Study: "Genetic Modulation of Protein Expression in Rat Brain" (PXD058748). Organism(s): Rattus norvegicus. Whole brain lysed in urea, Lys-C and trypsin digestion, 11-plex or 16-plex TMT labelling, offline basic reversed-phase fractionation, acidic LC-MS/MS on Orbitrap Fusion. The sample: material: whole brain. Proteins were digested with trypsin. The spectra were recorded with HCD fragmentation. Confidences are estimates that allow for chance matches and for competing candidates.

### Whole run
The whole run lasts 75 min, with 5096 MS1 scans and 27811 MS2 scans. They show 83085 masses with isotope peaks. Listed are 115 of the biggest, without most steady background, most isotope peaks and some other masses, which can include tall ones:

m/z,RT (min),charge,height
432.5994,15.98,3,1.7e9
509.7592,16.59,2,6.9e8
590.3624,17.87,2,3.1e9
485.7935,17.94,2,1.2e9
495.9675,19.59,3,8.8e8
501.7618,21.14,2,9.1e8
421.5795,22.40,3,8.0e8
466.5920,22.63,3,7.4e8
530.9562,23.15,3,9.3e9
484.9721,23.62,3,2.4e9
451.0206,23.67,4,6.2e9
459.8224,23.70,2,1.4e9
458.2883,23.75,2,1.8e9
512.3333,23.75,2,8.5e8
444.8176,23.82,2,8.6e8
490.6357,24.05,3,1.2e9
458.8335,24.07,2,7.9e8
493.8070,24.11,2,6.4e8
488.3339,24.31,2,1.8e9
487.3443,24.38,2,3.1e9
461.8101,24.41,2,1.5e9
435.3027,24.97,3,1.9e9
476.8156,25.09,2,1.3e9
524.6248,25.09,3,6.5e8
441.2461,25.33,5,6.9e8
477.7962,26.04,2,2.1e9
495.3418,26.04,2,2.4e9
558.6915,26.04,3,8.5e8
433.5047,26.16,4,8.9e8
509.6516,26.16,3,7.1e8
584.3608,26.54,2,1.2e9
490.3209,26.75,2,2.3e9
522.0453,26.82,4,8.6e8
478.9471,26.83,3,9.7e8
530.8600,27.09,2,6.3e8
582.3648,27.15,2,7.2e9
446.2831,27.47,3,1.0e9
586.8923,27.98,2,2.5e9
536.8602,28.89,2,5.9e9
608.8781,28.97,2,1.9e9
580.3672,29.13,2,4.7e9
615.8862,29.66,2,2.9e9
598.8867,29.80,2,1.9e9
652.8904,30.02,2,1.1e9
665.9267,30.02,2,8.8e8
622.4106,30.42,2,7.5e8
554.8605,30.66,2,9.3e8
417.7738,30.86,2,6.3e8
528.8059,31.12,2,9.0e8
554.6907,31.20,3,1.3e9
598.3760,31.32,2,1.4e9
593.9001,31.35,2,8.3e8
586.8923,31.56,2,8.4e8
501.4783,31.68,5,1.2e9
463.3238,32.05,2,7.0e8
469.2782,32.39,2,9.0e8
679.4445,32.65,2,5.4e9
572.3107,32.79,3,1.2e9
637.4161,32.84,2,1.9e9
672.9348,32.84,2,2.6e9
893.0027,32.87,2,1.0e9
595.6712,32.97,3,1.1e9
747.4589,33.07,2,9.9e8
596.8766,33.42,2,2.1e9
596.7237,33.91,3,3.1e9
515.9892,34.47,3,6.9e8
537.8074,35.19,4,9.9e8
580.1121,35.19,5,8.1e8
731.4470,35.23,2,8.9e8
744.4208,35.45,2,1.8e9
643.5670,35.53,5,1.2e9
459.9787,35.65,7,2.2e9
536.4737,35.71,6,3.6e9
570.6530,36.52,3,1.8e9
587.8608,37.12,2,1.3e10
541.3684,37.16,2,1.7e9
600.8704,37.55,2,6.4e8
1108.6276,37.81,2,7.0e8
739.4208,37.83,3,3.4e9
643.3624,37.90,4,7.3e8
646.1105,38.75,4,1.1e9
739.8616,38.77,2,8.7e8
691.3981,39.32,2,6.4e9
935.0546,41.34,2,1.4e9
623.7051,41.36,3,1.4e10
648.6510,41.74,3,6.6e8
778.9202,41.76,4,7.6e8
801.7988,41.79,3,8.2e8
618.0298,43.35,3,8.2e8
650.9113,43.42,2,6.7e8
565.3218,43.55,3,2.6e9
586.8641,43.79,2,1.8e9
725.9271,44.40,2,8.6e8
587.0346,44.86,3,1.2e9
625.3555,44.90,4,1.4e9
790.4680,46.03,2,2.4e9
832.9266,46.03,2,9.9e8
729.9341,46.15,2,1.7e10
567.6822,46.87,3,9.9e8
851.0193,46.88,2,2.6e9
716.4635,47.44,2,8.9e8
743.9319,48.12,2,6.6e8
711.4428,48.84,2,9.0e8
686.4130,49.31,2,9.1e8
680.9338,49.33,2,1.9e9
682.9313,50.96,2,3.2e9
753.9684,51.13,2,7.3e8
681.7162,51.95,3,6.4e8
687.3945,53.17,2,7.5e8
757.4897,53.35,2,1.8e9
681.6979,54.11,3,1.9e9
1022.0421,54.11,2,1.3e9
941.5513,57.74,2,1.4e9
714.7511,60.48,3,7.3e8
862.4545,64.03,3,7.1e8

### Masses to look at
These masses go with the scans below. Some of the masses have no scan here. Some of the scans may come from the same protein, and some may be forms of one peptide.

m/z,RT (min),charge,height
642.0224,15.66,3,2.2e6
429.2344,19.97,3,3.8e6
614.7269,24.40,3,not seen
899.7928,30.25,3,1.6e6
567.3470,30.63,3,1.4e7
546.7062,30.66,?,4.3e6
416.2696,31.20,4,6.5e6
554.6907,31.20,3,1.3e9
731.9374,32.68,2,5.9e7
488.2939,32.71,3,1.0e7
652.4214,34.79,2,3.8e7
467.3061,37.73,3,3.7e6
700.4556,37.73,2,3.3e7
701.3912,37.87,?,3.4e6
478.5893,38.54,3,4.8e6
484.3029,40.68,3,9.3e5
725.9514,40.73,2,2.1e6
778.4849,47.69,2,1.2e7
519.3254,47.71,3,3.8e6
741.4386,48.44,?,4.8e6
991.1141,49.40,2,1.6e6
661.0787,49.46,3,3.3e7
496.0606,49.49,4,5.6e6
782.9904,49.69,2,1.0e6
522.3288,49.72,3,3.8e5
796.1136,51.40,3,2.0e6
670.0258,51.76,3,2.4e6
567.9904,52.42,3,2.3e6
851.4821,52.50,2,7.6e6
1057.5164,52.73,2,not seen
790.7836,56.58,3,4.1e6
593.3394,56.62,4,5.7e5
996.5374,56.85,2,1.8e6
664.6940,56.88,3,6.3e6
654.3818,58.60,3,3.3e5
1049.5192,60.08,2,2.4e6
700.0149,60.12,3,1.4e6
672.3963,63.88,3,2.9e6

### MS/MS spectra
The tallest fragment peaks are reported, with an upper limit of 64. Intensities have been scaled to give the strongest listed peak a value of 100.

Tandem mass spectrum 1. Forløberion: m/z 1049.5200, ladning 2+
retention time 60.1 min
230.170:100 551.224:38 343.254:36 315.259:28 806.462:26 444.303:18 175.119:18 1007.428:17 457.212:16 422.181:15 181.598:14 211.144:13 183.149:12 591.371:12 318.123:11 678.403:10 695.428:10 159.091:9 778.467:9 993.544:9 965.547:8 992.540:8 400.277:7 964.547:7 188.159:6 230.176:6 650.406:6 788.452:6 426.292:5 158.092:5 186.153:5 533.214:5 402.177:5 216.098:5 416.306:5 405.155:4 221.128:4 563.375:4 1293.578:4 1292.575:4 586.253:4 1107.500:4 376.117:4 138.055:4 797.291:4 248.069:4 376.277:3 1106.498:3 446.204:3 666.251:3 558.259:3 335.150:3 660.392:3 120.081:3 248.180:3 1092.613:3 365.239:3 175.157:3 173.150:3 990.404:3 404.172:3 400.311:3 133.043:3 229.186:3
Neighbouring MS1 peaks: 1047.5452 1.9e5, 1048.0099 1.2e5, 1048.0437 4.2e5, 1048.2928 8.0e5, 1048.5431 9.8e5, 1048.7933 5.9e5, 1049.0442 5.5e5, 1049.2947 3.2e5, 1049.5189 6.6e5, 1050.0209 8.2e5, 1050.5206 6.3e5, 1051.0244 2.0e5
Possible sequences:
- [+229.1629]-ITFSQWVPLMDESC[+57.0215]R (99%)
Protein: Bifunctional epoxide hydrolase 2 (Ephx2, P80299)
What each peak is: 120.081 = immonium F; 133.043 = immonium C(cam); 158.092 = y1-17; 159.091 = immonium W; 175.119 = y1; 183.149 = internal-PL-28; 211.144 = internal-PL; 216.098 = internal-SQ; 230.170 = tag ion; 248.069 = internal-SC[+57.0215]; 315.259 = a1; 318.123 = y2-17; 335.150 = y2; 343.254 = b1; 376.117 = internal-MDE; 402.177 = internal-SQW; 404.172 = y3-18; 405.155 = y3-17; 416.306 = a2; 422.181 = y3; 426.292 = b2-18; 444.303 = b2; 457.212 = internal-PLMD; 533.214 = y4-18; 551.224 = y4; 563.375 = a3; 586.253 = internal-PLMDE; 591.371 = b3; 650.406 = a4; 660.392 = b4-18; 666.251 = y5; 678.403 = b4; 778.467 = a5; 788.452 = b5-18; 797.291 = y6; 806.462 = b5; 964.547 = a6; 990.404 = y8-17; 992.540 = b6; 993.544 = b6 isotope; 1007.428 = y8; 1106.498 = y9; 1107.500 = y9 isotope; 1292.575 = y10; 1293.578 = y10 isotope

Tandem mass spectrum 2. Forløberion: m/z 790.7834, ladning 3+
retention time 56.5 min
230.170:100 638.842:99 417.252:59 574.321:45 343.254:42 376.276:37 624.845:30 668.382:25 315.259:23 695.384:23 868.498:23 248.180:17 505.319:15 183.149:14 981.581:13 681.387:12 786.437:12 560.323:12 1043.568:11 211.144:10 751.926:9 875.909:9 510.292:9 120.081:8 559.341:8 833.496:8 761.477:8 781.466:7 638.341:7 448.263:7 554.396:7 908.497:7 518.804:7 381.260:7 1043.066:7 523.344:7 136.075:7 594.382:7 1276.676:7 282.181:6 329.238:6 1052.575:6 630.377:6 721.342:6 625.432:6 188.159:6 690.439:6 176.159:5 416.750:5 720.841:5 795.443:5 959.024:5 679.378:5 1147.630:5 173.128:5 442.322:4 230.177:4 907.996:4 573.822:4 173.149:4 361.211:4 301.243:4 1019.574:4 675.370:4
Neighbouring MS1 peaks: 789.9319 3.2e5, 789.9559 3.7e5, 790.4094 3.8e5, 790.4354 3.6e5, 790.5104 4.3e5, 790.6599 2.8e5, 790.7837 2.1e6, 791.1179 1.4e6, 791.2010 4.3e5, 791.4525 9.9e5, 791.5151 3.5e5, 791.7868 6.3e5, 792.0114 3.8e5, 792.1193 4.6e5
Possible sequences:
- [+229.1629]-MK[+229.1629]DWQEIISLYEK[+229.1629] (99%)
Protein: CDK5 regulatory subunit-associated protein 3 (Cdk5rap3, Q9JLH7)
What each peak is: 136.075 = immonium Y; 230.170 = tag ion; 361.211 = b1; 376.276 = y1; 417.252 = b3(2+); 505.319 = y2; 510.292 = b4(2+); 574.321 = b5(2+); 638.842 = b6(2+); 668.382 = y3; 695.384 = b7(2+); 751.926 = b8(2+); 781.466 = y4; 786.437 = b9-18(2+); 795.443 = b9(2+); 833.496 = b3; 868.498 = y5; 981.581 = y6; 1019.574 = b4; 1147.630 = b5; 1276.676 = b6

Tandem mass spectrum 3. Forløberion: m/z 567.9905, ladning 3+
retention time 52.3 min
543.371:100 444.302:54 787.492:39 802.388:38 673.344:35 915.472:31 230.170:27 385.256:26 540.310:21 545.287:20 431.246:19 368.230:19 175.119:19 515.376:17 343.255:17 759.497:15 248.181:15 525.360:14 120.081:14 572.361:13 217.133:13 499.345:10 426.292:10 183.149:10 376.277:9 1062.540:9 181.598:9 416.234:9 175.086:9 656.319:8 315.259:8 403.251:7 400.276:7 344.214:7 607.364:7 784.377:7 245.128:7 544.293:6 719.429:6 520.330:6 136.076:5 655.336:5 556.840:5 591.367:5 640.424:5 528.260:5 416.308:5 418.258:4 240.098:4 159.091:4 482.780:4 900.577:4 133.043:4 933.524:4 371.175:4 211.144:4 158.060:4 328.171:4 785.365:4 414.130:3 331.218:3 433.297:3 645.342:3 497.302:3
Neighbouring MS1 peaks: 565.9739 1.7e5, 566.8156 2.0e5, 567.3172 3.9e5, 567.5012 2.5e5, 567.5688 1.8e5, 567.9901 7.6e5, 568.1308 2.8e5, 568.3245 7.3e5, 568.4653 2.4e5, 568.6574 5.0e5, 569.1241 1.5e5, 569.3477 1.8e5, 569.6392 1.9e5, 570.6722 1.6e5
Possible sequences:
- [+229.1629]-ITVPFLEQC[+57.0215]PIR (99%)
Protein: Prolyl endopeptidase (Prep, O70196)
What each peak is: 120.081 = immonium F; 133.043 = immonium C(cam); 175.119 = y1; 183.149 = internal-PI-28; 211.144 = internal-PI; 217.133 = internal-PF-28; 230.170 = tag ion; 245.128 = internal-PF; 315.259 = a1; 343.255 = b1; 368.230 = y3-17; 371.175 = internal-C[+57.0215]PI; 385.256 = y3; 416.308 = a2; 426.292 = b2-18; 444.302 = b2; 515.376 = a3; 525.360 = b3-18; 528.260 = y4-17; 543.371 = b3; 545.287 = y4; 640.424 = b4; 656.319 = y5-17; 673.344 = y5; 759.497 = a5; 784.377 = y6-18; 785.365 = y6-17; 787.492 = b5; 802.388 = y6; 900.577 = b6; 915.472 = y7; 1062.540 = y8

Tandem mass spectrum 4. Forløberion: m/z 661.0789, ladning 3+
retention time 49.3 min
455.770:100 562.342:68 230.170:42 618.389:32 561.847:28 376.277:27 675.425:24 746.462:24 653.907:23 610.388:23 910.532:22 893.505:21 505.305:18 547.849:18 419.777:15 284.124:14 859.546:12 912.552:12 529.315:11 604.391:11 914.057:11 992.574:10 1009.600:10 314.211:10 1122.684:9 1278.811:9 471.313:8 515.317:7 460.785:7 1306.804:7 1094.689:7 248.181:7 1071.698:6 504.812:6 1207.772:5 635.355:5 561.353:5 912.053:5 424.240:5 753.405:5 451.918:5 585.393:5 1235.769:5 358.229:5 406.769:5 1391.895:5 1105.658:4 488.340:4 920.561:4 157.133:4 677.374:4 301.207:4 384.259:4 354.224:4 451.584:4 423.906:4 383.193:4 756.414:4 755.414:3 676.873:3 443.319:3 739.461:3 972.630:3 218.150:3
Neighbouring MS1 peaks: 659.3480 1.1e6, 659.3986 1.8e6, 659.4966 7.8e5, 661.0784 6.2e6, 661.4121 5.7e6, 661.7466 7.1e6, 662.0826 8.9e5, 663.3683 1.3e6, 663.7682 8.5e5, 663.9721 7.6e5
Possible sequences:
- [+229.1629]-AGLRPADVILAIGEK[+229.1629] (99%)
Protein: Serine protease HTRA2, mitochondrial (Htra2, F7FLZ6)
What each peak is: 230.170 = tag ion; 284.124 = internal-PAD; 301.207 = b1; 314.211 = b4(2+); 354.224 = b5-17(2+); 358.229 = b2; 376.277 = y1; 383.193 = internal-PADV; 443.319 = a3; 455.770 = b7(2+); 471.313 = b3; 505.305 = b8(2+); 561.847 = b9(2+); 562.342 = y3; 610.388 = b4-17; 618.389 = b10(2+); 653.907 = b11(2+); 675.425 = y4; 746.462 = y5; 859.546 = y6; 893.505 = b7-17; 910.532 = b7; 972.630 = y7; 992.574 = b8-17; 1009.600 = b8; 1071.698 = y8; 1094.689 = a9; 1105.658 = b9-17; 1122.684 = b9; 1207.772 = a10; 1235.769 = b10; 1278.811 = a11; 1306.804 = b11

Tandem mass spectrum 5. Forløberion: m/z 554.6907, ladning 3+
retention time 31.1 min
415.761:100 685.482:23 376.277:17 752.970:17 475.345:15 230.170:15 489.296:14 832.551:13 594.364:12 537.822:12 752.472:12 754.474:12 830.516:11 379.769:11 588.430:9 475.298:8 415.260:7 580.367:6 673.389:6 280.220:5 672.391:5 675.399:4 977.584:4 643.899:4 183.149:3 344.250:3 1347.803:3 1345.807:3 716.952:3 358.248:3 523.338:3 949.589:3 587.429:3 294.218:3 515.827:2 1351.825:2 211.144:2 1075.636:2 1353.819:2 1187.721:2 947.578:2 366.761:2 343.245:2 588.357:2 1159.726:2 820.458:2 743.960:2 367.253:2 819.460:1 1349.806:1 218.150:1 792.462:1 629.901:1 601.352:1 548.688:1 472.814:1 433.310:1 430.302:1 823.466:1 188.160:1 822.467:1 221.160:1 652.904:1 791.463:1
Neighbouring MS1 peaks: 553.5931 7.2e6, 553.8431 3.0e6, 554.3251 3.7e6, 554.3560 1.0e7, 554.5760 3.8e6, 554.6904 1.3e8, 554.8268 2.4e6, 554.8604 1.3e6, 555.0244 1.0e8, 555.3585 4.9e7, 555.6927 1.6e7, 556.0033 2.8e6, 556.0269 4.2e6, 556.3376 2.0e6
Possible sequences:
- [+229.1629]-K[+229.1629]QDFPLVK[+229.1629] (99%)
Protein: V-type proton ATPase subunit E 1 (Atp6v1e1, Q6PCU2)
What each peak is: 183.149 = internal-PL-28; 211.144 = internal-PL; 230.170 = tag ion; 294.218 = b1(2+); 343.245 = y4(2+); 358.248 = b2(2+); 376.277 = y1; 415.761 = b3(2+); 475.345 = y2; 489.296 = b4(2+); 537.822 = b5(2+); 548.688 = precursor-18(3+); 587.429 = b1; 588.430 = y3; 594.364 = b6(2+); 643.899 = b7(2+); 685.482 = y4; 830.516 = b3; 832.551 = y5; 947.578 = y6; 949.589 = a4; 977.584 = b4; 1075.636 = y7; 1159.726 = a6; 1187.721 = b6

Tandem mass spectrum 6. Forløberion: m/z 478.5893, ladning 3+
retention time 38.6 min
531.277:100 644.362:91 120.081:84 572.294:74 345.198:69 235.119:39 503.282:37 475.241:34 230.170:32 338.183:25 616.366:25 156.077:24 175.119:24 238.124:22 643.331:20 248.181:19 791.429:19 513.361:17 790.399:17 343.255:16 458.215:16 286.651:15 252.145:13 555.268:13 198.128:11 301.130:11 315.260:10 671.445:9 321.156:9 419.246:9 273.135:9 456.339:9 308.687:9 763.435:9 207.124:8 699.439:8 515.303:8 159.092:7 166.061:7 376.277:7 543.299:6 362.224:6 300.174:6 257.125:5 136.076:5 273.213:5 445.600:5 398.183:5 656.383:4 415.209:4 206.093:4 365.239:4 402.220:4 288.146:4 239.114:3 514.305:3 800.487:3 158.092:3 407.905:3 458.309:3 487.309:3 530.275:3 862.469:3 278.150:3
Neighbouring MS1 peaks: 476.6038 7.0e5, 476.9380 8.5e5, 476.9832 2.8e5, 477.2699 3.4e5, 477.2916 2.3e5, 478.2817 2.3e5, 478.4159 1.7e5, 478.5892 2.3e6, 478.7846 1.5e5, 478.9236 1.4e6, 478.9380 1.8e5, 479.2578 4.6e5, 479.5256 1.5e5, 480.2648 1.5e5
Possible sequences:
- [+229.1629]-DWLFAPHYR (99%)
Protein: 26S proteasome non-ATPase regulatory subunit 6 (Psmd6, Q6PCT9)
What each peak is: 120.081 = immonium F; 136.076 = immonium Y; 158.092 = y1-17; 159.092 = immonium W; 175.119 = y1; 207.124 = internal-PH-28; 230.170 = tag ion; 235.119 = internal-PH; 238.124 = y3(2+); 273.135 = internal-HY-28; 286.651 = y4(2+); 300.174 = internal-WL; 301.130 = internal-HY; 321.156 = y2-17; 338.183 = y2; 345.198 = b1; 398.183 = internal-PHY; 458.215 = y3-17; 475.241 = y3; 503.282 = a2; 531.277 = b2; 555.268 = y4-17; 572.294 = y4; 616.366 = a3; 643.331 = y5; 644.362 = b3; 763.435 = a4; 790.399 = y6; 791.429 = b4; 862.469 = b5

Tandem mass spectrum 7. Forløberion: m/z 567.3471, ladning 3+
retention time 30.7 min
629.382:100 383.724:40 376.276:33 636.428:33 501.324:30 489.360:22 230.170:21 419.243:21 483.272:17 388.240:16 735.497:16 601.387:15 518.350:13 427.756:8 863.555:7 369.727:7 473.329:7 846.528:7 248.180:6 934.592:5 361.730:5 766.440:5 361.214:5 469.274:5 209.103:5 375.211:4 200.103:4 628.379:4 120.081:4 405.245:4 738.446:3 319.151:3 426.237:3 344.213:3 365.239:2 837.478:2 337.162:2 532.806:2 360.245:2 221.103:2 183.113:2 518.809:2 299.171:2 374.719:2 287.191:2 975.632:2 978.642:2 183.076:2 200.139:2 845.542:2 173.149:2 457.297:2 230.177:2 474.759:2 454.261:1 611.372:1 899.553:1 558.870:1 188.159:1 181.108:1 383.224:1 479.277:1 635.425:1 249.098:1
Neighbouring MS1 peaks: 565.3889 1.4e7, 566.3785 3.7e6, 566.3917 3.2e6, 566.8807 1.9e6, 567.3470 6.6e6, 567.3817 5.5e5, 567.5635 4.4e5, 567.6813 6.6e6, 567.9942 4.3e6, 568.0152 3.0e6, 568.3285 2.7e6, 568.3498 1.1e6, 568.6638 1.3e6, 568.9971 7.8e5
Possible sequences:
- [+229.1629]-GTLQHAQVFLK[+229.1629] (99%)
Protein: Cystathionine gamma-lyase (Cth, P18757)
What each peak is: 120.081 = immonium F; 181.108 = internal-HA-28; 200.103 = internal-AQ; 209.103 = internal-HA; 230.170 = tag ion; 287.191 = b1; 299.171 = internal-AQV; 337.162 = internal-QHA; 360.245 = a2; 374.719 = b5-18(2+); 375.211 = b5-17(2+); 376.276 = y1; 383.724 = b5(2+); 388.240 = b2; 419.243 = b6(2+); 473.329 = a3; 474.759 = b7-17(2+); 483.272 = b7(2+); 489.360 = y2; 501.324 = b3; 532.806 = b8(2+); 601.387 = a4; 611.372 = b4-18; 629.382 = b4; 636.428 = y3; 735.497 = y4; 738.446 = a5; 766.440 = b5; 837.478 = b6; 846.528 = y5-17; 863.555 = y5; 934.592 = y6

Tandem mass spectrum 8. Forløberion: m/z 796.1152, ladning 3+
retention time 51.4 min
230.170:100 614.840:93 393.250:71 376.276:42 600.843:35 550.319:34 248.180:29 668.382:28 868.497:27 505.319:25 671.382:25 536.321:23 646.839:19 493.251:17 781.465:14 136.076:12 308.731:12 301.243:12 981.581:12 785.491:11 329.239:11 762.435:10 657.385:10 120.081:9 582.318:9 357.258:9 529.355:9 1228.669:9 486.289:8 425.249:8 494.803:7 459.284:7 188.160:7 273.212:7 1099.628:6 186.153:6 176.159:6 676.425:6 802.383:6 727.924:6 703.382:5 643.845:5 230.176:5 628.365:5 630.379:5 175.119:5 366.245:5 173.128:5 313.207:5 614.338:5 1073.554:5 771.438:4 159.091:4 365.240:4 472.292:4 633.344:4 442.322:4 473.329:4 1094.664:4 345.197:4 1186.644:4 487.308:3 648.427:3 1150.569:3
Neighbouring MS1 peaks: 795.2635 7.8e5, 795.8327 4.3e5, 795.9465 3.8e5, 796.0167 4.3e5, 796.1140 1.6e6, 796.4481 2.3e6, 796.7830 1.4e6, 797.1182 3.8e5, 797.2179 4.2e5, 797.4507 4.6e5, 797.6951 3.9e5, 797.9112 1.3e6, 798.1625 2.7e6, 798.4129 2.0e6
Relative to scan 2, this peptide measures about 16.00 Da heavier. Shared peaks include scan 2's y1, y2, y3, y4, y5 and y6. Moved by the same mass, divided by the ion's charge: that scan's b3(2+) to 425.249, b5(2+) to 582.318, b6(2+) to 646.839, b7(2+) to 703.382.
Possible sequences:
- [+229.1629]-M[+15.9949]K[+229.1629]DWQEIISLYEK[+229.1629] (99%)
Protein: CDK5 regulatory subunit-associated protein 3 (Cdk5rap3, Q9JLH7)
What each peak is: 136.076 = immonium Y; 159.091 = immonium W; 230.170 = tag ion; 376.276 = y1; 425.249 = b3(2+); 487.308 = y2-18; 505.319 = y2; 582.318 = b5(2+); 646.839 = b6(2+); 668.382 = y3; 703.382 = b7(2+); 781.465 = y4; 785.491 = b3-64; 868.497 = y5; 981.581 = y6; 1094.664 = y7; 1099.628 = b5-64; 1228.669 = b6-64

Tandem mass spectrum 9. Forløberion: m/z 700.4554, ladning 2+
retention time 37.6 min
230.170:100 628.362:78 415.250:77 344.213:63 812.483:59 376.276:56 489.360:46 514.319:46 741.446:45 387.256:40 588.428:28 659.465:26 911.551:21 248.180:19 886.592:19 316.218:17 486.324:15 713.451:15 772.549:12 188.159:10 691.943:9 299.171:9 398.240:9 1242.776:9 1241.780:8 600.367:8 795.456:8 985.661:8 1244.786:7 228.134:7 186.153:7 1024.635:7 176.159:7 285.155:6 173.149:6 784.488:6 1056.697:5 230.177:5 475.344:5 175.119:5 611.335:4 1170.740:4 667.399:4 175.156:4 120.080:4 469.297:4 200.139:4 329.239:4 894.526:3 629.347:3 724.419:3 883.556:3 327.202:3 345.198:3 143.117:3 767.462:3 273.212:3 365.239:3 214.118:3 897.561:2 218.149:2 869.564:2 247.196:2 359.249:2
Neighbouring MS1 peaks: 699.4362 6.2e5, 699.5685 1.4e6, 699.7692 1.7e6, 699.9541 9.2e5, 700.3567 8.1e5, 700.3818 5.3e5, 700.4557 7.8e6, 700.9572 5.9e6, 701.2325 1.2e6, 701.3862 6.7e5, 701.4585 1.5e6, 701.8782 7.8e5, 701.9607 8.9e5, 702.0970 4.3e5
Possible sequences:
- [+229.1629]-NAVNLAVLK[+229.1629] (99%)
Protein: Glutamate receptor 2 (Gria2, P19491) (or a close relative)
What each peak is: 200.139 = internal-NL-28; 214.118 = internal-VN; 228.134 = internal-NL; 230.170 = tag ion; 285.155 = internal-AVN; 299.171 = internal-NLA; 316.218 = a1; 327.202 = internal-VNL; 344.213 = b1; 359.249 = y1-17; 376.276 = y1; 387.256 = a2; 398.240 = internal-AVNL; 415.250 = b2; 486.324 = a3; 489.360 = y2; 514.319 = b3; 588.428 = y3; 600.367 = a4; 611.335 = b4-17; 628.362 = b4; 659.465 = y4; 691.943 = precursor-17(2+); 713.451 = a5; 724.419 = b5-17; 741.446 = b5; 772.549 = y5; 784.488 = a6; 795.456 = b6-17; 812.483 = b6; 869.564 = y6-17; 883.556 = a7; 886.592 = y6; 894.526 = b7-17; 911.551 = b7; 985.661 = y7; 1024.635 = b8; 1056.697 = y8

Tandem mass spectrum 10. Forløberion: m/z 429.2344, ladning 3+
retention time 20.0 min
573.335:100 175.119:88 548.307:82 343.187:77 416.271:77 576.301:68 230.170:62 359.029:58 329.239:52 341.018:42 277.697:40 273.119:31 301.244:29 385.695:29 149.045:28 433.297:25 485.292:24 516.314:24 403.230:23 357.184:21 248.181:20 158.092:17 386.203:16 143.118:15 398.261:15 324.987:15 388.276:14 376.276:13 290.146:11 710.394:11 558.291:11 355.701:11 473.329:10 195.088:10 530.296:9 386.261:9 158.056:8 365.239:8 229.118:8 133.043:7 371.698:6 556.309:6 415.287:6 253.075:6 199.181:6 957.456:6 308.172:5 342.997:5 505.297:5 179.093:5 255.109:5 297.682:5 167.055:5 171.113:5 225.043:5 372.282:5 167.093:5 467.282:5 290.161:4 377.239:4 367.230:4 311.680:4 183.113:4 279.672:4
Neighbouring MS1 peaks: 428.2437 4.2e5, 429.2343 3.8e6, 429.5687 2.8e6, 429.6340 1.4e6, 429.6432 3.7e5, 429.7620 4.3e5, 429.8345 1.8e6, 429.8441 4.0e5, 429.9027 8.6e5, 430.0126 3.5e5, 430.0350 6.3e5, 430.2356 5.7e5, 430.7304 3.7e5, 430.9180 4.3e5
Possible sequences:
- [+229.1629]-VSC[+57.0215]HGLLDR (99%)
Protein: Copine-6 (Cpne6, A6KH05)
What each peak is: 133.043 = immonium C(cam); 143.118 = internal-GL-28; 158.092 = y1-17; 167.093 = internal-HG-28; 171.113 = internal-GL; 175.119 = y1; 195.088 = internal-HG; 229.118 = internal-LD; 230.170 = tag ion; 273.119 = y2-17; 290.146 = y2; 301.244 = a1; 308.172 = internal-HGL; 329.239 = b1; 355.701 = y6(2+); 357.184 = b4(2+); 385.695 = b5(2+); 386.203 = y3-17; 388.276 = a2; 398.261 = b2-18; 403.230 = y3; 416.271 = b2; 516.314 = y4; 548.307 = a3; 556.309 = y5-17; 558.291 = b3-18; 573.335 = y5; 576.301 = b3; 710.394 = y6; 957.456 = y8

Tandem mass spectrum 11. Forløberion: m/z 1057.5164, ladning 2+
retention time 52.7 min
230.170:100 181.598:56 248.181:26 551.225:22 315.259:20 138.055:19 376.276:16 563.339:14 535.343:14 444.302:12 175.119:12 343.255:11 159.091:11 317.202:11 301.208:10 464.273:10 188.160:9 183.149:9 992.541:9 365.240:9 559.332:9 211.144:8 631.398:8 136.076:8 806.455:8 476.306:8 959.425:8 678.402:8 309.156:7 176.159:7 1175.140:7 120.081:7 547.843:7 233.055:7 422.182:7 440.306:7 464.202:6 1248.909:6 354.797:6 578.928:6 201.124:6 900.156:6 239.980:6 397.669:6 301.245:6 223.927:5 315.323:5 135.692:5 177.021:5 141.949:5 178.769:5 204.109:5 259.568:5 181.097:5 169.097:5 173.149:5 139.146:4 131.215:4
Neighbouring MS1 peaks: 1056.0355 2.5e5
Compared with scan 1, this peptide measures about 15.99 Da heavier. The peaks in common include scan 1's b1, b2, b4, b5, b6, y1, y3 and y4.
Possible sequences:
- [+229.1629]-ITFSQWVPLM[+15.9949]DESC[+57.0215]R (99%)
Protein: Bifunctional epoxide hydrolase 2 (Ephx2, P80299)
What each peak is: 120.081 = immonium F; 159.091 = immonium W; 175.119 = y1; 230.170 = tag ion; 315.259 = a1; 343.255 = b1; 422.182 = y3; 444.302 = b2; 551.225 = y4; 678.402 = b4; 806.455 = b5; 959.425 = y8-64; 992.541 = b6

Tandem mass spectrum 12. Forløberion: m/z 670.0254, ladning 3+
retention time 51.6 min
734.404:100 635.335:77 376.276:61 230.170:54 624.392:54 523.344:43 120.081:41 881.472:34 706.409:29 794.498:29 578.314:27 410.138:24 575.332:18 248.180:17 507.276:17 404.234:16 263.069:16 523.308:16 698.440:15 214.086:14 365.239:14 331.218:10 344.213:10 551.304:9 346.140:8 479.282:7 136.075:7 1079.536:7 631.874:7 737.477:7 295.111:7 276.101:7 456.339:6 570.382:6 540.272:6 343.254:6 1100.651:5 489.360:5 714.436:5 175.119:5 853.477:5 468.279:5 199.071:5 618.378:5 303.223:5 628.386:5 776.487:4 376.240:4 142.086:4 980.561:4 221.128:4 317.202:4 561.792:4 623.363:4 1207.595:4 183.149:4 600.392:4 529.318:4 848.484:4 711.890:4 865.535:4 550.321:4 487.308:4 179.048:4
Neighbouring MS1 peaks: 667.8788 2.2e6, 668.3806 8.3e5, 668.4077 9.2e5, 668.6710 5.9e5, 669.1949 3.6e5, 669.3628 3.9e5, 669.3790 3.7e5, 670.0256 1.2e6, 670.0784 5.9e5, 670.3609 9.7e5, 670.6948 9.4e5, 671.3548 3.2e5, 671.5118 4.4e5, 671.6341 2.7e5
Possible sequences:
- [+229.1629]-NYAGVFM[+15.9949]DAGLTFK[+229.1629] (99%)
Protein: Complement C3 (C3, P01026)
What each peak is: 120.081 = immonium F; 136.075 = immonium Y; 230.170 = tag ion; 263.069 = internal-M[+15.9949]D; 295.111 = internal-FM[+15.9949]; 344.213 = b1; 376.276 = y1; 410.138 = internal-FM[+15.9949]D; 479.282 = a2; 507.276 = b2; 523.344 = y2; 550.321 = a3; 578.314 = b3; 624.392 = y3; 635.335 = b4; 706.409 = a5; 734.404 = b5; 737.477 = y4; 776.487 = y5-18; 794.498 = y5; 853.477 = a6; 865.535 = y6; 881.472 = b6; 980.561 = y7; 1079.536 = b8-64; 1207.595 = b10-64

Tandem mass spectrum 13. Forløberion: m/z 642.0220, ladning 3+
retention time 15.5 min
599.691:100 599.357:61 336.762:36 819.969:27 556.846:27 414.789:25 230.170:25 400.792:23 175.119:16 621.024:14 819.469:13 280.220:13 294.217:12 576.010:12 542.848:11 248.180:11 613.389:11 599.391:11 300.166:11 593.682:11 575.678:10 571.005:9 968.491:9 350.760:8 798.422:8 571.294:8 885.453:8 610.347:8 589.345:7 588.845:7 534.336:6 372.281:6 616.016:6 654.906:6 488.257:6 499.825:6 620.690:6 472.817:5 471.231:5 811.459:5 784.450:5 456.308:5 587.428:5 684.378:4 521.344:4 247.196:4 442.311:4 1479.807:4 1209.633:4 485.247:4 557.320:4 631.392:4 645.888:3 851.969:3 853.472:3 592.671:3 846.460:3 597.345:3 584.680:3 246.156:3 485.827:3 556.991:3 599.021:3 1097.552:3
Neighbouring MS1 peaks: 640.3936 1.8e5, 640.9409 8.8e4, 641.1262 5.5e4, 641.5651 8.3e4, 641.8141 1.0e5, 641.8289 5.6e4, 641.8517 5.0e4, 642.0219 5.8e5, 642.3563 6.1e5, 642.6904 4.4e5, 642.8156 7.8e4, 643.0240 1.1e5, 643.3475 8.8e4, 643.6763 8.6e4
Possible sequences:
- [+229.1629]-K[+229.1629]IQM[+15.9949]SNLM[+15.9949]NQAR (90%)
Protein: V-type proton ATPase subunit E 1 (Atp6v1e1, Q6PCU2)
What each peak is: 175.119 = y1; 230.170 = tag ion; 246.156 = y2; 294.217 = b1(2+); 350.760 = b2(2+); 414.789 = b3(2+); 471.231 = y4-17; 488.257 = y4; 571.294 = y5-64; 587.428 = b1; 588.845 = b6(2+); 589.345 = b6(2+) isotope; 620.690 = precursor-64(3+); 684.378 = y6-64; 798.422 = y7-64; 885.453 = y8-64

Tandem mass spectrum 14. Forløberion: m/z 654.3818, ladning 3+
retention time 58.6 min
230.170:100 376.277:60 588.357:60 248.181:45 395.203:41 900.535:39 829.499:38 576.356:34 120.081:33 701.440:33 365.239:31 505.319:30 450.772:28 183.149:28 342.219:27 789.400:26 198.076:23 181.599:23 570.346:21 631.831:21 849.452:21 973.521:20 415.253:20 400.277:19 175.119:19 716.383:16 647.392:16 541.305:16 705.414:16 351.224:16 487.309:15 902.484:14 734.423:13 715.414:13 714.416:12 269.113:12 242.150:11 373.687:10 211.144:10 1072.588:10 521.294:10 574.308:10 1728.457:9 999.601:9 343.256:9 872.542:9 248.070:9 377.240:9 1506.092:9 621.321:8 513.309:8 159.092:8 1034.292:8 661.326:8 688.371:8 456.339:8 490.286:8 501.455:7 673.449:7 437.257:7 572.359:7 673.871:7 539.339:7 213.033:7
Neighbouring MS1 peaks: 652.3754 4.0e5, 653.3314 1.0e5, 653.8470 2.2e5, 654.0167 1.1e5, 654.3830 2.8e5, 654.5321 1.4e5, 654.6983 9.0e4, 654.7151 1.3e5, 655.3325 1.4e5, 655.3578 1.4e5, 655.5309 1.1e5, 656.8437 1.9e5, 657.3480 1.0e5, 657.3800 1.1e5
Possible sequences:
- [+229.1629]-GLSTLQAVLDSAAEK[+229.1629] (99%)
Protein: Glutamate receptor 2 (Gria2, P19491)
What each peak is: 230.170 = tag ion; 376.277 = y1; 400.277 = b2; 415.253 = internal-LSTL; 487.309 = b3; 505.319 = y2; 521.294 = y13(3+); 570.346 = b4-18; 576.356 = y3; 588.357 = b4; 647.392 = y4; 673.449 = a5; 701.440 = b5; 734.423 = y5; 829.499 = b6; 849.452 = y6; 872.542 = a7; 900.535 = b7; 999.601 = b8

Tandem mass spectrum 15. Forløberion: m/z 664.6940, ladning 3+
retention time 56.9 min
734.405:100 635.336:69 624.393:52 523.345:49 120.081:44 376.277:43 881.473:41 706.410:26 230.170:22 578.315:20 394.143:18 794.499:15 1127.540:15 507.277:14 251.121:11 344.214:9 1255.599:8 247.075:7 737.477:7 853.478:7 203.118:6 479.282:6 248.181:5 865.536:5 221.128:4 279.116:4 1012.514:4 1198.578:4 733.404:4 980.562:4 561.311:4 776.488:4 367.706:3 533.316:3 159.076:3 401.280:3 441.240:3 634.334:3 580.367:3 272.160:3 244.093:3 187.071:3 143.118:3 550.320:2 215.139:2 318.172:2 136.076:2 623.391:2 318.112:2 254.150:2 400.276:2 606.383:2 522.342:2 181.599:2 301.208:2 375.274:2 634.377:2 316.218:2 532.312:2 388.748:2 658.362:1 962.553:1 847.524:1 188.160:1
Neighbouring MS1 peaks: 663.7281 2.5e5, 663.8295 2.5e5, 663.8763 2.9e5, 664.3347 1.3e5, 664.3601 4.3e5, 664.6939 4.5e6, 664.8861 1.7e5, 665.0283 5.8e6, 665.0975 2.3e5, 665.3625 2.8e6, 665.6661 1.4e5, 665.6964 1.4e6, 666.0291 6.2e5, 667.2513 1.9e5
Compared with scan 12, this peptide measures about 15.99 Da lighter. The peaks in common include scan 12's b6, y1, y2, y3, y4, y5, y6 and y7.
Possible sequences:
- [+229.1629]-NYAGVFMDAGLTFK[+229.1629] (99%)
Protein: Complement C3 (C3, P01026)
What each peak is: 120.081 = immonium F; 136.076 = immonium Y; 159.076 = internal-DA-28; 187.071 = internal-DA; 215.139 = internal-LT; 230.170 = tag ion; 244.093 = internal-DAG; 247.075 = internal-MD; 251.121 = internal-FM-28; 254.150 = internal-GLT-18; 272.160 = internal-GLT; 279.116 = internal-FM; 316.218 = a1; 318.112 = internal-MDA; 344.214 = b1; 376.277 = y1; 388.748 = y5-18(2+); 394.143 = internal-FMD; 479.282 = a2; 507.277 = b2; 523.345 = y2; 550.320 = a3; 578.315 = b3; 606.383 = y3-18; 624.393 = y3; 635.336 = b4; 706.410 = a5; 734.405 = b5; 737.477 = y4; 776.488 = y5-18; 794.499 = y5; 847.524 = y6-18; 853.478 = a6; 865.536 = y6; 881.473 = b6; 962.553 = y7-18; 980.562 = y7; 1012.514 = b7; 1127.540 = b8; 1198.578 = b9; 1255.599 = b10

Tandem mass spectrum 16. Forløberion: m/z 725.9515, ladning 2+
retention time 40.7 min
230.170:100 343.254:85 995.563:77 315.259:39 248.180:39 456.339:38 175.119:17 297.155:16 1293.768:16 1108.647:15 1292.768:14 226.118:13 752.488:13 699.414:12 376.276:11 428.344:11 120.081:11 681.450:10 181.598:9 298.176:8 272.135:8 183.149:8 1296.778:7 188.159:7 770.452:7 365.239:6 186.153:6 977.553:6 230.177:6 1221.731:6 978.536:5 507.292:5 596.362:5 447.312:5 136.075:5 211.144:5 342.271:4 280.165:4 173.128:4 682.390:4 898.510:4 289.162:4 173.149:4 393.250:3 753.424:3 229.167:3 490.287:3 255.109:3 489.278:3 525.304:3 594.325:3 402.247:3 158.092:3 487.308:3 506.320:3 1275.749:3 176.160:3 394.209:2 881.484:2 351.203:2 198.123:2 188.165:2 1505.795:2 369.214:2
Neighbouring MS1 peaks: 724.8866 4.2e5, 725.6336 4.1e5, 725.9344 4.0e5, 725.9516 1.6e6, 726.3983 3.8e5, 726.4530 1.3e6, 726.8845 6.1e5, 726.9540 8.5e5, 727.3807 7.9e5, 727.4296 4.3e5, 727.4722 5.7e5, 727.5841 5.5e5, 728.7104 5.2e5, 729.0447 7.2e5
Possible sequences:
- [+229.1629]-LIPQAPISINR (99%)
Protein: 5-taurinomethyluridine-[tRNA] synthase subunit MTO1, mitochondrial (Mto1, A6I1J8)
What each peak is: 158.092 = y1-17; 175.119 = y1; 183.149 = internal-IP-28; 198.123 = internal-PQ-28; 211.144 = internal-IP; 226.118 = internal-PQ; 230.170 = tag ion; 272.135 = y2-17; 280.165 = internal-PIS-18; 289.162 = y2; 297.155 = internal-PQA; 298.176 = internal-PIS; 315.259 = a1; 343.254 = b1; 369.214 = internal-APIS; 394.209 = internal-PQAP; 402.247 = y3; 428.344 = a2; 456.339 = b2; 489.278 = y4; 507.292 = internal-PQAPI; 525.304 = internal-PISIN; 594.325 = internal-PQAPIS; 681.450 = b4; 682.390 = y6-17; 699.414 = y6; 752.488 = b5; 753.424 = y7-17; 770.452 = y7; 881.484 = y8-17; 898.510 = y8; 977.553 = y9-18; 978.536 = y9-17; 995.563 = y9; 1108.647 = y10

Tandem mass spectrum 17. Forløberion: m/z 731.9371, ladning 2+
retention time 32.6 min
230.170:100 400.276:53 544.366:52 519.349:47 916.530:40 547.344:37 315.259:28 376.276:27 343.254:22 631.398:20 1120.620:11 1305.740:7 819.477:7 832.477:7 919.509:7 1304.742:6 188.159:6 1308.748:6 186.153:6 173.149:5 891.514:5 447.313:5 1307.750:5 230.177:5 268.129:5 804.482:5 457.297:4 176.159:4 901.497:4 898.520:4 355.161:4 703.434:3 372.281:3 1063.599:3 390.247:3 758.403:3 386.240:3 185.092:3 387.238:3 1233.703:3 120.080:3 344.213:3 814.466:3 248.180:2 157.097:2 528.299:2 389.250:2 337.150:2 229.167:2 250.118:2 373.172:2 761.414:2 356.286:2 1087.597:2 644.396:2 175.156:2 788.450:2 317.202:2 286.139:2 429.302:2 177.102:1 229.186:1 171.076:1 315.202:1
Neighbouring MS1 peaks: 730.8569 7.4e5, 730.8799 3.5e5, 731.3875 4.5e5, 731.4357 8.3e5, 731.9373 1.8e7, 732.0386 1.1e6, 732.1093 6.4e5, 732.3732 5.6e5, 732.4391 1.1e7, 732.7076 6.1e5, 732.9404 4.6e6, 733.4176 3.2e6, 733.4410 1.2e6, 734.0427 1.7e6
Possible sequences:
- [+229.1629]-IGFPSTSPAK[+229.1629] (99%)
Protein: CAP-Gly domain-containing linker protein 2 (Clip2, O55156)
What each peak is: 120.080 = immonium F; 157.097 = internal-PS-28; 185.092 = internal-PS; 230.170 = tag ion; 268.129 = internal-PST-18; 286.139 = internal-PST; 315.259 = a1; 343.254 = b1; 372.281 = a2; 373.172 = internal-PSTS; 376.276 = y1; 400.276 = b2; 429.302 = y2-18; 447.313 = y2; 519.349 = a3; 544.366 = y3; 547.344 = b3; 631.398 = y4; 644.396 = b4; 804.482 = a6; 814.466 = b6-18; 819.477 = y6; 832.477 = b6; 891.514 = a7; 898.520 = y7-18; 901.497 = b7-18; 916.530 = y7; 919.509 = b7; 1063.599 = y8; 1087.597 = b9; 1120.620 = y9

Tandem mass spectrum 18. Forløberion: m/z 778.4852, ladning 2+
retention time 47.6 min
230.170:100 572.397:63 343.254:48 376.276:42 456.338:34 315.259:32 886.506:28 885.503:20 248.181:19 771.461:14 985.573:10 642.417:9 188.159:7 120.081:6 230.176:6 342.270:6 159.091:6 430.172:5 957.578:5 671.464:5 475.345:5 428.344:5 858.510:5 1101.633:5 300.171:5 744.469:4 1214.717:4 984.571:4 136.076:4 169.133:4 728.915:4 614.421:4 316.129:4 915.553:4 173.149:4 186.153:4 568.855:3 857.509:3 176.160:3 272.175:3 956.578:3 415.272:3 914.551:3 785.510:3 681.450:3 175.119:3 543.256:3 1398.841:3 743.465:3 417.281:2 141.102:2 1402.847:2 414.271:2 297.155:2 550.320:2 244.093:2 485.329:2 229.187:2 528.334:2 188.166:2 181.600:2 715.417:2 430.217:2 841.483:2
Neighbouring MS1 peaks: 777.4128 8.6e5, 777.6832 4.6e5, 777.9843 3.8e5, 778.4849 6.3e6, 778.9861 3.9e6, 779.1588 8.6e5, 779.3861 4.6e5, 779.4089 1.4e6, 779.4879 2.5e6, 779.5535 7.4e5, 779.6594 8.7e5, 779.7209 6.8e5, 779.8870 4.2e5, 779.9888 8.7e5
Possible sequences:
- [+229.1629]-ILWENVPVK[+229.1629] (99%)
Protein: Galactocerebrosidase (Galc, G3V6H1)
What each peak is: 159.091 = immonium W; 230.170 = tag ion; 244.093 = internal-EN; 272.175 = internal-LW-28; 300.171 = internal-LW; 315.259 = a1; 316.129 = internal-WE; 343.254 = b1; 376.276 = y1; 428.344 = a2; 430.172 = internal-WEN; 456.338 = b2; 475.345 = y2; 543.256 = internal-LWEN; 572.397 = y3; 614.421 = a3; 642.417 = b3; 671.464 = y4; 743.465 = a4; 771.461 = b4; 785.510 = y5; 857.509 = a5; 885.503 = b5; 914.551 = y6; 956.578 = a6; 984.571 = b6

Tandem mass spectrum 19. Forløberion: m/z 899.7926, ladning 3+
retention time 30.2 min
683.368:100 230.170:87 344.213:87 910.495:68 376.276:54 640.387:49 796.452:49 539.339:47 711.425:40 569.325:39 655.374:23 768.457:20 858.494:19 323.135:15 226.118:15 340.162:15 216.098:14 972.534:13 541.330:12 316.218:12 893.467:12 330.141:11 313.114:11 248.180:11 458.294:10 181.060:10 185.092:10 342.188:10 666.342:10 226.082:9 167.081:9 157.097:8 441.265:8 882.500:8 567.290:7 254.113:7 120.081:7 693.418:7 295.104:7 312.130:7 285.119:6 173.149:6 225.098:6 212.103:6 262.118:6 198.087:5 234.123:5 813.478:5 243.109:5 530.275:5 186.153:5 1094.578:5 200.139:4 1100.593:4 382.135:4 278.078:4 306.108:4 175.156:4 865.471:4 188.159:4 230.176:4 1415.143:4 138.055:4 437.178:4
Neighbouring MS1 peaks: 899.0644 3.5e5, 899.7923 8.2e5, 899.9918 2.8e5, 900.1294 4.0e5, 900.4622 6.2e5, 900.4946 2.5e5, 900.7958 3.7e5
Possible sequences:
- [+229.1629]-NPQNINPSSSQNSQNFATYK[+229.1629] (99%)
Protein: Glutamate receptor 2 (Gria2, P19491)
What each peak is: 120.081 = immonium F; 157.097 = internal-PS-28; 167.081 = internal-PS-18; 185.092 = internal-PS; 198.087 = internal-SQ-18; 212.103 = internal-NP; 216.098 = internal-SQ; 226.118 = internal-PQ; 230.170 = tag ion; 234.123 = internal-NF-28; 243.109 = internal-QN; 262.118 = internal-NF; 312.130 = internal-SQN-18; 316.218 = a1; 330.141 = internal-SQN; 340.162 = internal-PQN; 344.213 = b1; 376.276 = y1; 441.265 = b2; 539.339 = y2; 541.330 = a3; 567.290 = internal-PQNIN; 569.325 = b3; 640.387 = y3; 655.374 = a4; 666.342 = b4-17; 683.368 = b4; 693.418 = y4-18; 711.425 = y4; 768.457 = a5; 796.452 = b5; 858.494 = y5; 882.500 = a6; 893.467 = b6-17; 910.495 = b6; 972.534 = y6; 1094.578 = b8; 1100.593 = y7

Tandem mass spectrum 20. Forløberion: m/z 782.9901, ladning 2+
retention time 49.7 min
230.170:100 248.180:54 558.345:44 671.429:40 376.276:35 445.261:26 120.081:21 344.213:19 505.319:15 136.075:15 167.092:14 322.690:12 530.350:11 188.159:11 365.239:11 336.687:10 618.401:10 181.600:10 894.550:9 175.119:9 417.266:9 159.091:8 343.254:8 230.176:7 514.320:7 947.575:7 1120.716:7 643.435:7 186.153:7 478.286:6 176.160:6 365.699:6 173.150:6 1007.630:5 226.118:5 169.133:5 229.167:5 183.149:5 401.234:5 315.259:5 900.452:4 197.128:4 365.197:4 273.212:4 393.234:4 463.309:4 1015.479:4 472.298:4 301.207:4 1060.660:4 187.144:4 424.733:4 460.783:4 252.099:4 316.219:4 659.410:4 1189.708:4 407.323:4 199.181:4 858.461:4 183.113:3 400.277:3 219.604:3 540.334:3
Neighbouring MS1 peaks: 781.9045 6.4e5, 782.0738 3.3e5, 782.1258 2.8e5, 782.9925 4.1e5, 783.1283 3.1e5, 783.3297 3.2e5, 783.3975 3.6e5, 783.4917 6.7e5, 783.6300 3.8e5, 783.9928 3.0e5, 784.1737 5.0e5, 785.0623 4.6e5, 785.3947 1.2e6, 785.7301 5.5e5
Possible sequences:
- [+229.1629]-NTLIIYLEK[+229.1629] (99%)
Protein: Complement C3 (C3, P01026)
What each peak is: 136.075 = immonium Y; 230.170 = tag ion; 316.219 = a1; 344.213 = b1; 376.276 = y1; 417.266 = a2; 445.261 = b2; 505.319 = y2; 530.350 = a3; 540.334 = b3-18; 558.345 = b3; 618.401 = y3; 643.435 = a4; 671.429 = b4; 894.550 = y5; 947.575 = b6; 1007.630 = y6; 1060.660 = b7; 1120.716 = y7; 1189.708 = b8

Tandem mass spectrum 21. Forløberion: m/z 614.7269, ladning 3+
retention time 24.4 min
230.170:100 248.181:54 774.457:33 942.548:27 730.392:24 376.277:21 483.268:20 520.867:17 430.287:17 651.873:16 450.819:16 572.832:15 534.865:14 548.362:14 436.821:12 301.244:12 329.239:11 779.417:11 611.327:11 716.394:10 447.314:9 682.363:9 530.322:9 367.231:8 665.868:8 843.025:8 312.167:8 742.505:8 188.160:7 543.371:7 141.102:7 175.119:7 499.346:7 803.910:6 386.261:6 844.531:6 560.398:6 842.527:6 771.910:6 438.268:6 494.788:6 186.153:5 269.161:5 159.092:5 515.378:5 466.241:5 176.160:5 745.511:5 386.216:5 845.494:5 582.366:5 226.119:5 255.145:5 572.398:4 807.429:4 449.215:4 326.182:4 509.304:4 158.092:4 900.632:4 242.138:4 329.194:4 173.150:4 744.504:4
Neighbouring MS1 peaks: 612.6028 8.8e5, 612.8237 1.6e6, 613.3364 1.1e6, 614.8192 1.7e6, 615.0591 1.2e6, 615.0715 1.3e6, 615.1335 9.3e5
Possible sequences:
- [+229.1629]-VTIK[+229.1629]PAPETAK[+229.1629] (99%)
Protein: Complement C3 (C3, P01026)
What each peak is: 230.170 = tag ion; 301.244 = a1; 329.239 = b1; 376.277 = y1; 430.287 = b2; 447.314 = y2; 450.819 = b4(2+); 499.346 = b5(2+); 515.378 = a3; 534.865 = b6(2+); 543.371 = b3; 548.362 = y3; 572.398 = internal-TIK[+229.1629]; 774.457 = y5; 845.494 = y6; 900.632 = b4; 942.548 = y7

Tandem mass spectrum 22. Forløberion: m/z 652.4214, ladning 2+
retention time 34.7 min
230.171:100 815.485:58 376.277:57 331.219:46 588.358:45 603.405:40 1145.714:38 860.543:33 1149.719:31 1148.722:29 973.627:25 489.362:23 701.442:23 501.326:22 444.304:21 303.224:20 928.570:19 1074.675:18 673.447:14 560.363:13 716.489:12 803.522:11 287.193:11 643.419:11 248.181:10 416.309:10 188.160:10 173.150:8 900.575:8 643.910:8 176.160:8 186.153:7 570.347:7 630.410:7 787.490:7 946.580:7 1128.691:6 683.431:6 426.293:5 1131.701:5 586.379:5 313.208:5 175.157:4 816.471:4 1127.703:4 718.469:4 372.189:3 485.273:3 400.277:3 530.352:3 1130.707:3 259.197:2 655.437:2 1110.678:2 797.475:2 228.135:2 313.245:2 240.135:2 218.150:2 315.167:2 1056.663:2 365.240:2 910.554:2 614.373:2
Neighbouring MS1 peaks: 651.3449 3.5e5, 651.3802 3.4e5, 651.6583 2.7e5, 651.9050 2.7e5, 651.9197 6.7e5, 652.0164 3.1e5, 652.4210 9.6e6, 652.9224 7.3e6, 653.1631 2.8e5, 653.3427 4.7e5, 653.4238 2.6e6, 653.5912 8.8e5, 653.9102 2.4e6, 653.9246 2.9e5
Possible sequences:
- [+229.1629]-TLGSINIK[+229.1629] (99%)
Protein: Malonyl-CoA-acyl carrier protein transacylase (Mcat, D3ZPF2)
What each peak is: 228.135 = internal-IN; 230.171 = tag ion; 303.224 = a1; 315.167 = internal-SIN; 331.219 = b1; 372.189 = internal-GSIN; 376.277 = y1; 416.309 = a2; 426.293 = b2-18; 444.304 = b2; 489.362 = y2; 501.326 = b3; 560.363 = a4; 570.347 = b4-18; 586.379 = y3-17; 588.358 = b4; 603.405 = y3; 643.419 = precursor-18(2+); 643.910 = precursor-17(2+); 673.447 = a5; 683.431 = b5-18; 701.442 = b5; 716.489 = y4; 787.490 = a6; 797.475 = b6-18; 803.522 = y5; 815.485 = b6; 860.543 = y6; 900.575 = a7; 910.554 = b7-18; 928.570 = b7; 973.627 = y7

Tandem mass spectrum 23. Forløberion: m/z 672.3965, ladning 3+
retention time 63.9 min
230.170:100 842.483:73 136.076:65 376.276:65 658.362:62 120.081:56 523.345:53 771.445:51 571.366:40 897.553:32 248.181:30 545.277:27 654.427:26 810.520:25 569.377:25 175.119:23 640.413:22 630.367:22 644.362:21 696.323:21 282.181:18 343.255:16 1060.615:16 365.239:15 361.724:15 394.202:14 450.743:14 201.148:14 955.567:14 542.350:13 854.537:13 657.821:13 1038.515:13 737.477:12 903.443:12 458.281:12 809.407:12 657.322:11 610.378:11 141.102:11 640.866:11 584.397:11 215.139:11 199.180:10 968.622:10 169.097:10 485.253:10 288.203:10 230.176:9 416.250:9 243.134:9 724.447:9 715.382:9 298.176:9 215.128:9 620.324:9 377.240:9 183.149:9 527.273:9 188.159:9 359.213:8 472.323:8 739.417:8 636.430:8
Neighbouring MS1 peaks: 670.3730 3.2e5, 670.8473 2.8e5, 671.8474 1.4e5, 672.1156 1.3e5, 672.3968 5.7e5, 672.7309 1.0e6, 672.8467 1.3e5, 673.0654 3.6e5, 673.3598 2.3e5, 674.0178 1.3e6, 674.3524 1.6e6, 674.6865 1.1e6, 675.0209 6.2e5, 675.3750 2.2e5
Possible sequences:
- [+229.1629]-EEGILALYSGIAPALLR (99%)
Protein: Solute carrier family 25 member 14 (Slc25a14, A0A8I6A296)
What each peak is: 136.076 = immonium Y; 175.119 = y1; 201.148 = y3(2+); 230.170 = tag ion; 282.181 = internal-IAP; 288.203 = y2; 359.213 = b1; 472.323 = y4; 545.277 = b3; 569.377 = y5; 630.367 = a4; 640.413 = y6; 658.362 = b4; 771.445 = b5; 810.520 = y8; 842.483 = b6; 897.553 = y9; 955.567 = b7; 1060.615 = y10

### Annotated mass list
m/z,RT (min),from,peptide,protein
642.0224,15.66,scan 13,[+229.1629]-K[+229.1629]IQM[+15.9949]SNLM[+15.9949]NQAR,Atp6v1e1
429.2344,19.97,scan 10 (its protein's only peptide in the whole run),[+229.1629]-VSC[+57.0215]HGLLDR,Cpne6 (rests on one peptide)
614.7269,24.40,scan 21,[+229.1629]-VTIK[+229.1629]PAPETAK[+229.1629],C3
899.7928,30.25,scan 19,[+229.1629]-NPQNINPSSSQNSQNFATYK[+229.1629],Gria2
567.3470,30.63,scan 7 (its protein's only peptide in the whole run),[+229.1629]-GTLQHAQVFLK[+229.1629],Cth (rests on one peptide)
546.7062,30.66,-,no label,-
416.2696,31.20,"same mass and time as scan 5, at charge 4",[+229.1629]-K[+229.1629]QDFPLVK[+229.1629],Atp6v1e1
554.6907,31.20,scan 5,[+229.1629]-K[+229.1629]QDFPLVK[+229.1629],Atp6v1e1
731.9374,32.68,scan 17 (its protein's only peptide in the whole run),[+229.1629]-IGFPSTSPAK[+229.1629],Clip2 (rests on one peptide)
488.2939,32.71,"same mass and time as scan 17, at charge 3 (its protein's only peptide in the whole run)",[+229.1629]-IGFPSTSPAK[+229.1629],Clip2 (rests on one peptide)
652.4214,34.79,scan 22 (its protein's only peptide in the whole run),[+229.1629]-TLGSINIK[+229.1629],Mcat (rests on one peptide)
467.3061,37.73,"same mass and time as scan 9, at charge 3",[+229.1629]-NAVNLAVLK[+229.1629],Gria2 (or a close relative)
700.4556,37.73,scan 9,[+229.1629]-NAVNLAVLK[+229.1629],Gria2 (or a close relative)
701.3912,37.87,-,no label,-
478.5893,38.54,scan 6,[+229.1629]-DWLFAPHYR,Psmd6
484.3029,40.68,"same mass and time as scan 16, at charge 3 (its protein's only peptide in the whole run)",[+229.1629]-LIPQAPISINR,Mto1 (rests on one peptide)
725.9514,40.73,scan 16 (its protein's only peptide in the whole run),[+229.1629]-LIPQAPISINR,Mto1 (rests on one peptide)
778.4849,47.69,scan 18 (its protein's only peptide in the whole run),[+229.1629]-ILWENVPVK[+229.1629],Galc (rests on one peptide)
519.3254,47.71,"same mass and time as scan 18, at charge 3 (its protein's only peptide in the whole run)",[+229.1629]-ILWENVPVK[+229.1629],Galc (rests on one peptide)
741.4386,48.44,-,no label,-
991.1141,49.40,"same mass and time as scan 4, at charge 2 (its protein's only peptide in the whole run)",[+229.1629]-AGLRPADVILAIGEK[+229.1629],Htra2 (rests on one peptide)
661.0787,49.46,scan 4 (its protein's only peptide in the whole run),[+229.1629]-AGLRPADVILAIGEK[+229.1629],Htra2 (rests on one peptide)
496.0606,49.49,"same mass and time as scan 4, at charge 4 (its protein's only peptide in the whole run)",[+229.1629]-AGLRPADVILAIGEK[+229.1629],Htra2 (rests on one peptide)
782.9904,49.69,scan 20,[+229.1629]-NTLIIYLEK[+229.1629],C3
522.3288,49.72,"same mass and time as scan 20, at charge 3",[+229.1629]-NTLIIYLEK[+229.1629],C3
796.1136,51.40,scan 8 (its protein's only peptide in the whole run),[+229.1629]-M[+15.9949]K[+229.1629]DWQEIISLYEK[+229.1629],Cdk5rap3 (rests on one peptide)
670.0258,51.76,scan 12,[+229.1629]-NYAGVFM[+15.9949]DAGLTFK[+229.1629],C3
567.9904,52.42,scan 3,[+229.1629]-ITVPFLEQC[+57.0215]PIR,Prep
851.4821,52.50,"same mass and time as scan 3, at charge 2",[+229.1629]-ITVPFLEQC[+57.0215]PIR,Prep
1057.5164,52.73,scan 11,[+229.1629]-ITFSQWVPLM[+15.9949]DESC[+57.0215]R,Ephx2
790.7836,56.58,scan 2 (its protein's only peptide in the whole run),[+229.1629]-MK[+229.1629]DWQEIISLYEK[+229.1629],Cdk5rap3 (rests on one peptide)
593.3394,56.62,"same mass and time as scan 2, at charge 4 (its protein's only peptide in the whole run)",[+229.1629]-MK[+229.1629]DWQEIISLYEK[+229.1629],Cdk5rap3 (rests on one peptide)
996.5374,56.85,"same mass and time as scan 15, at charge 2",[+229.1629]-NYAGVFMDAGLTFK[+229.1629],C3
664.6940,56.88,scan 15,[+229.1629]-NYAGVFMDAGLTFK[+229.1629],C3
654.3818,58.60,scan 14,[+229.1629]-GLSTLQAVLDSAAEK[+229.1629],Gria2
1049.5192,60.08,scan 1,[+229.1629]-ITFSQWVPLMDESC[+57.0215]R,Ephx2
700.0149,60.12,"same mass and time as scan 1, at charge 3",[+229.1629]-ITFSQWVPLMDESC[+57.0215]R,Ephx2
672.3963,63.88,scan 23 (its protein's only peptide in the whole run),[+229.1629]-EEGILALYSGIAPALLR,Slc25a14 (rests on one peptide)

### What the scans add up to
- Scans 5 and 13: 2 peptides of V-type proton ATPase subunit E 1 (Atp6v1e1, Q6PCU2). These scans cover residues 69-80 and 138-145 of its 226 residues.
- Scans 9, 14 and 19: 3 peptides of Glutamate receptor 2 (Gria2, P19491). These scans cover residues 157-171, 765-773 and 851-870 of its 883 residues. 1 of the peptides could also come from a close relative.
- Scans 12, 15, 20 and 21: 3 peptides of Complement C3 (C3, P01026). These scans cover residues 633-646, 1365-1375 and 1442-1450 of its 1663 residues.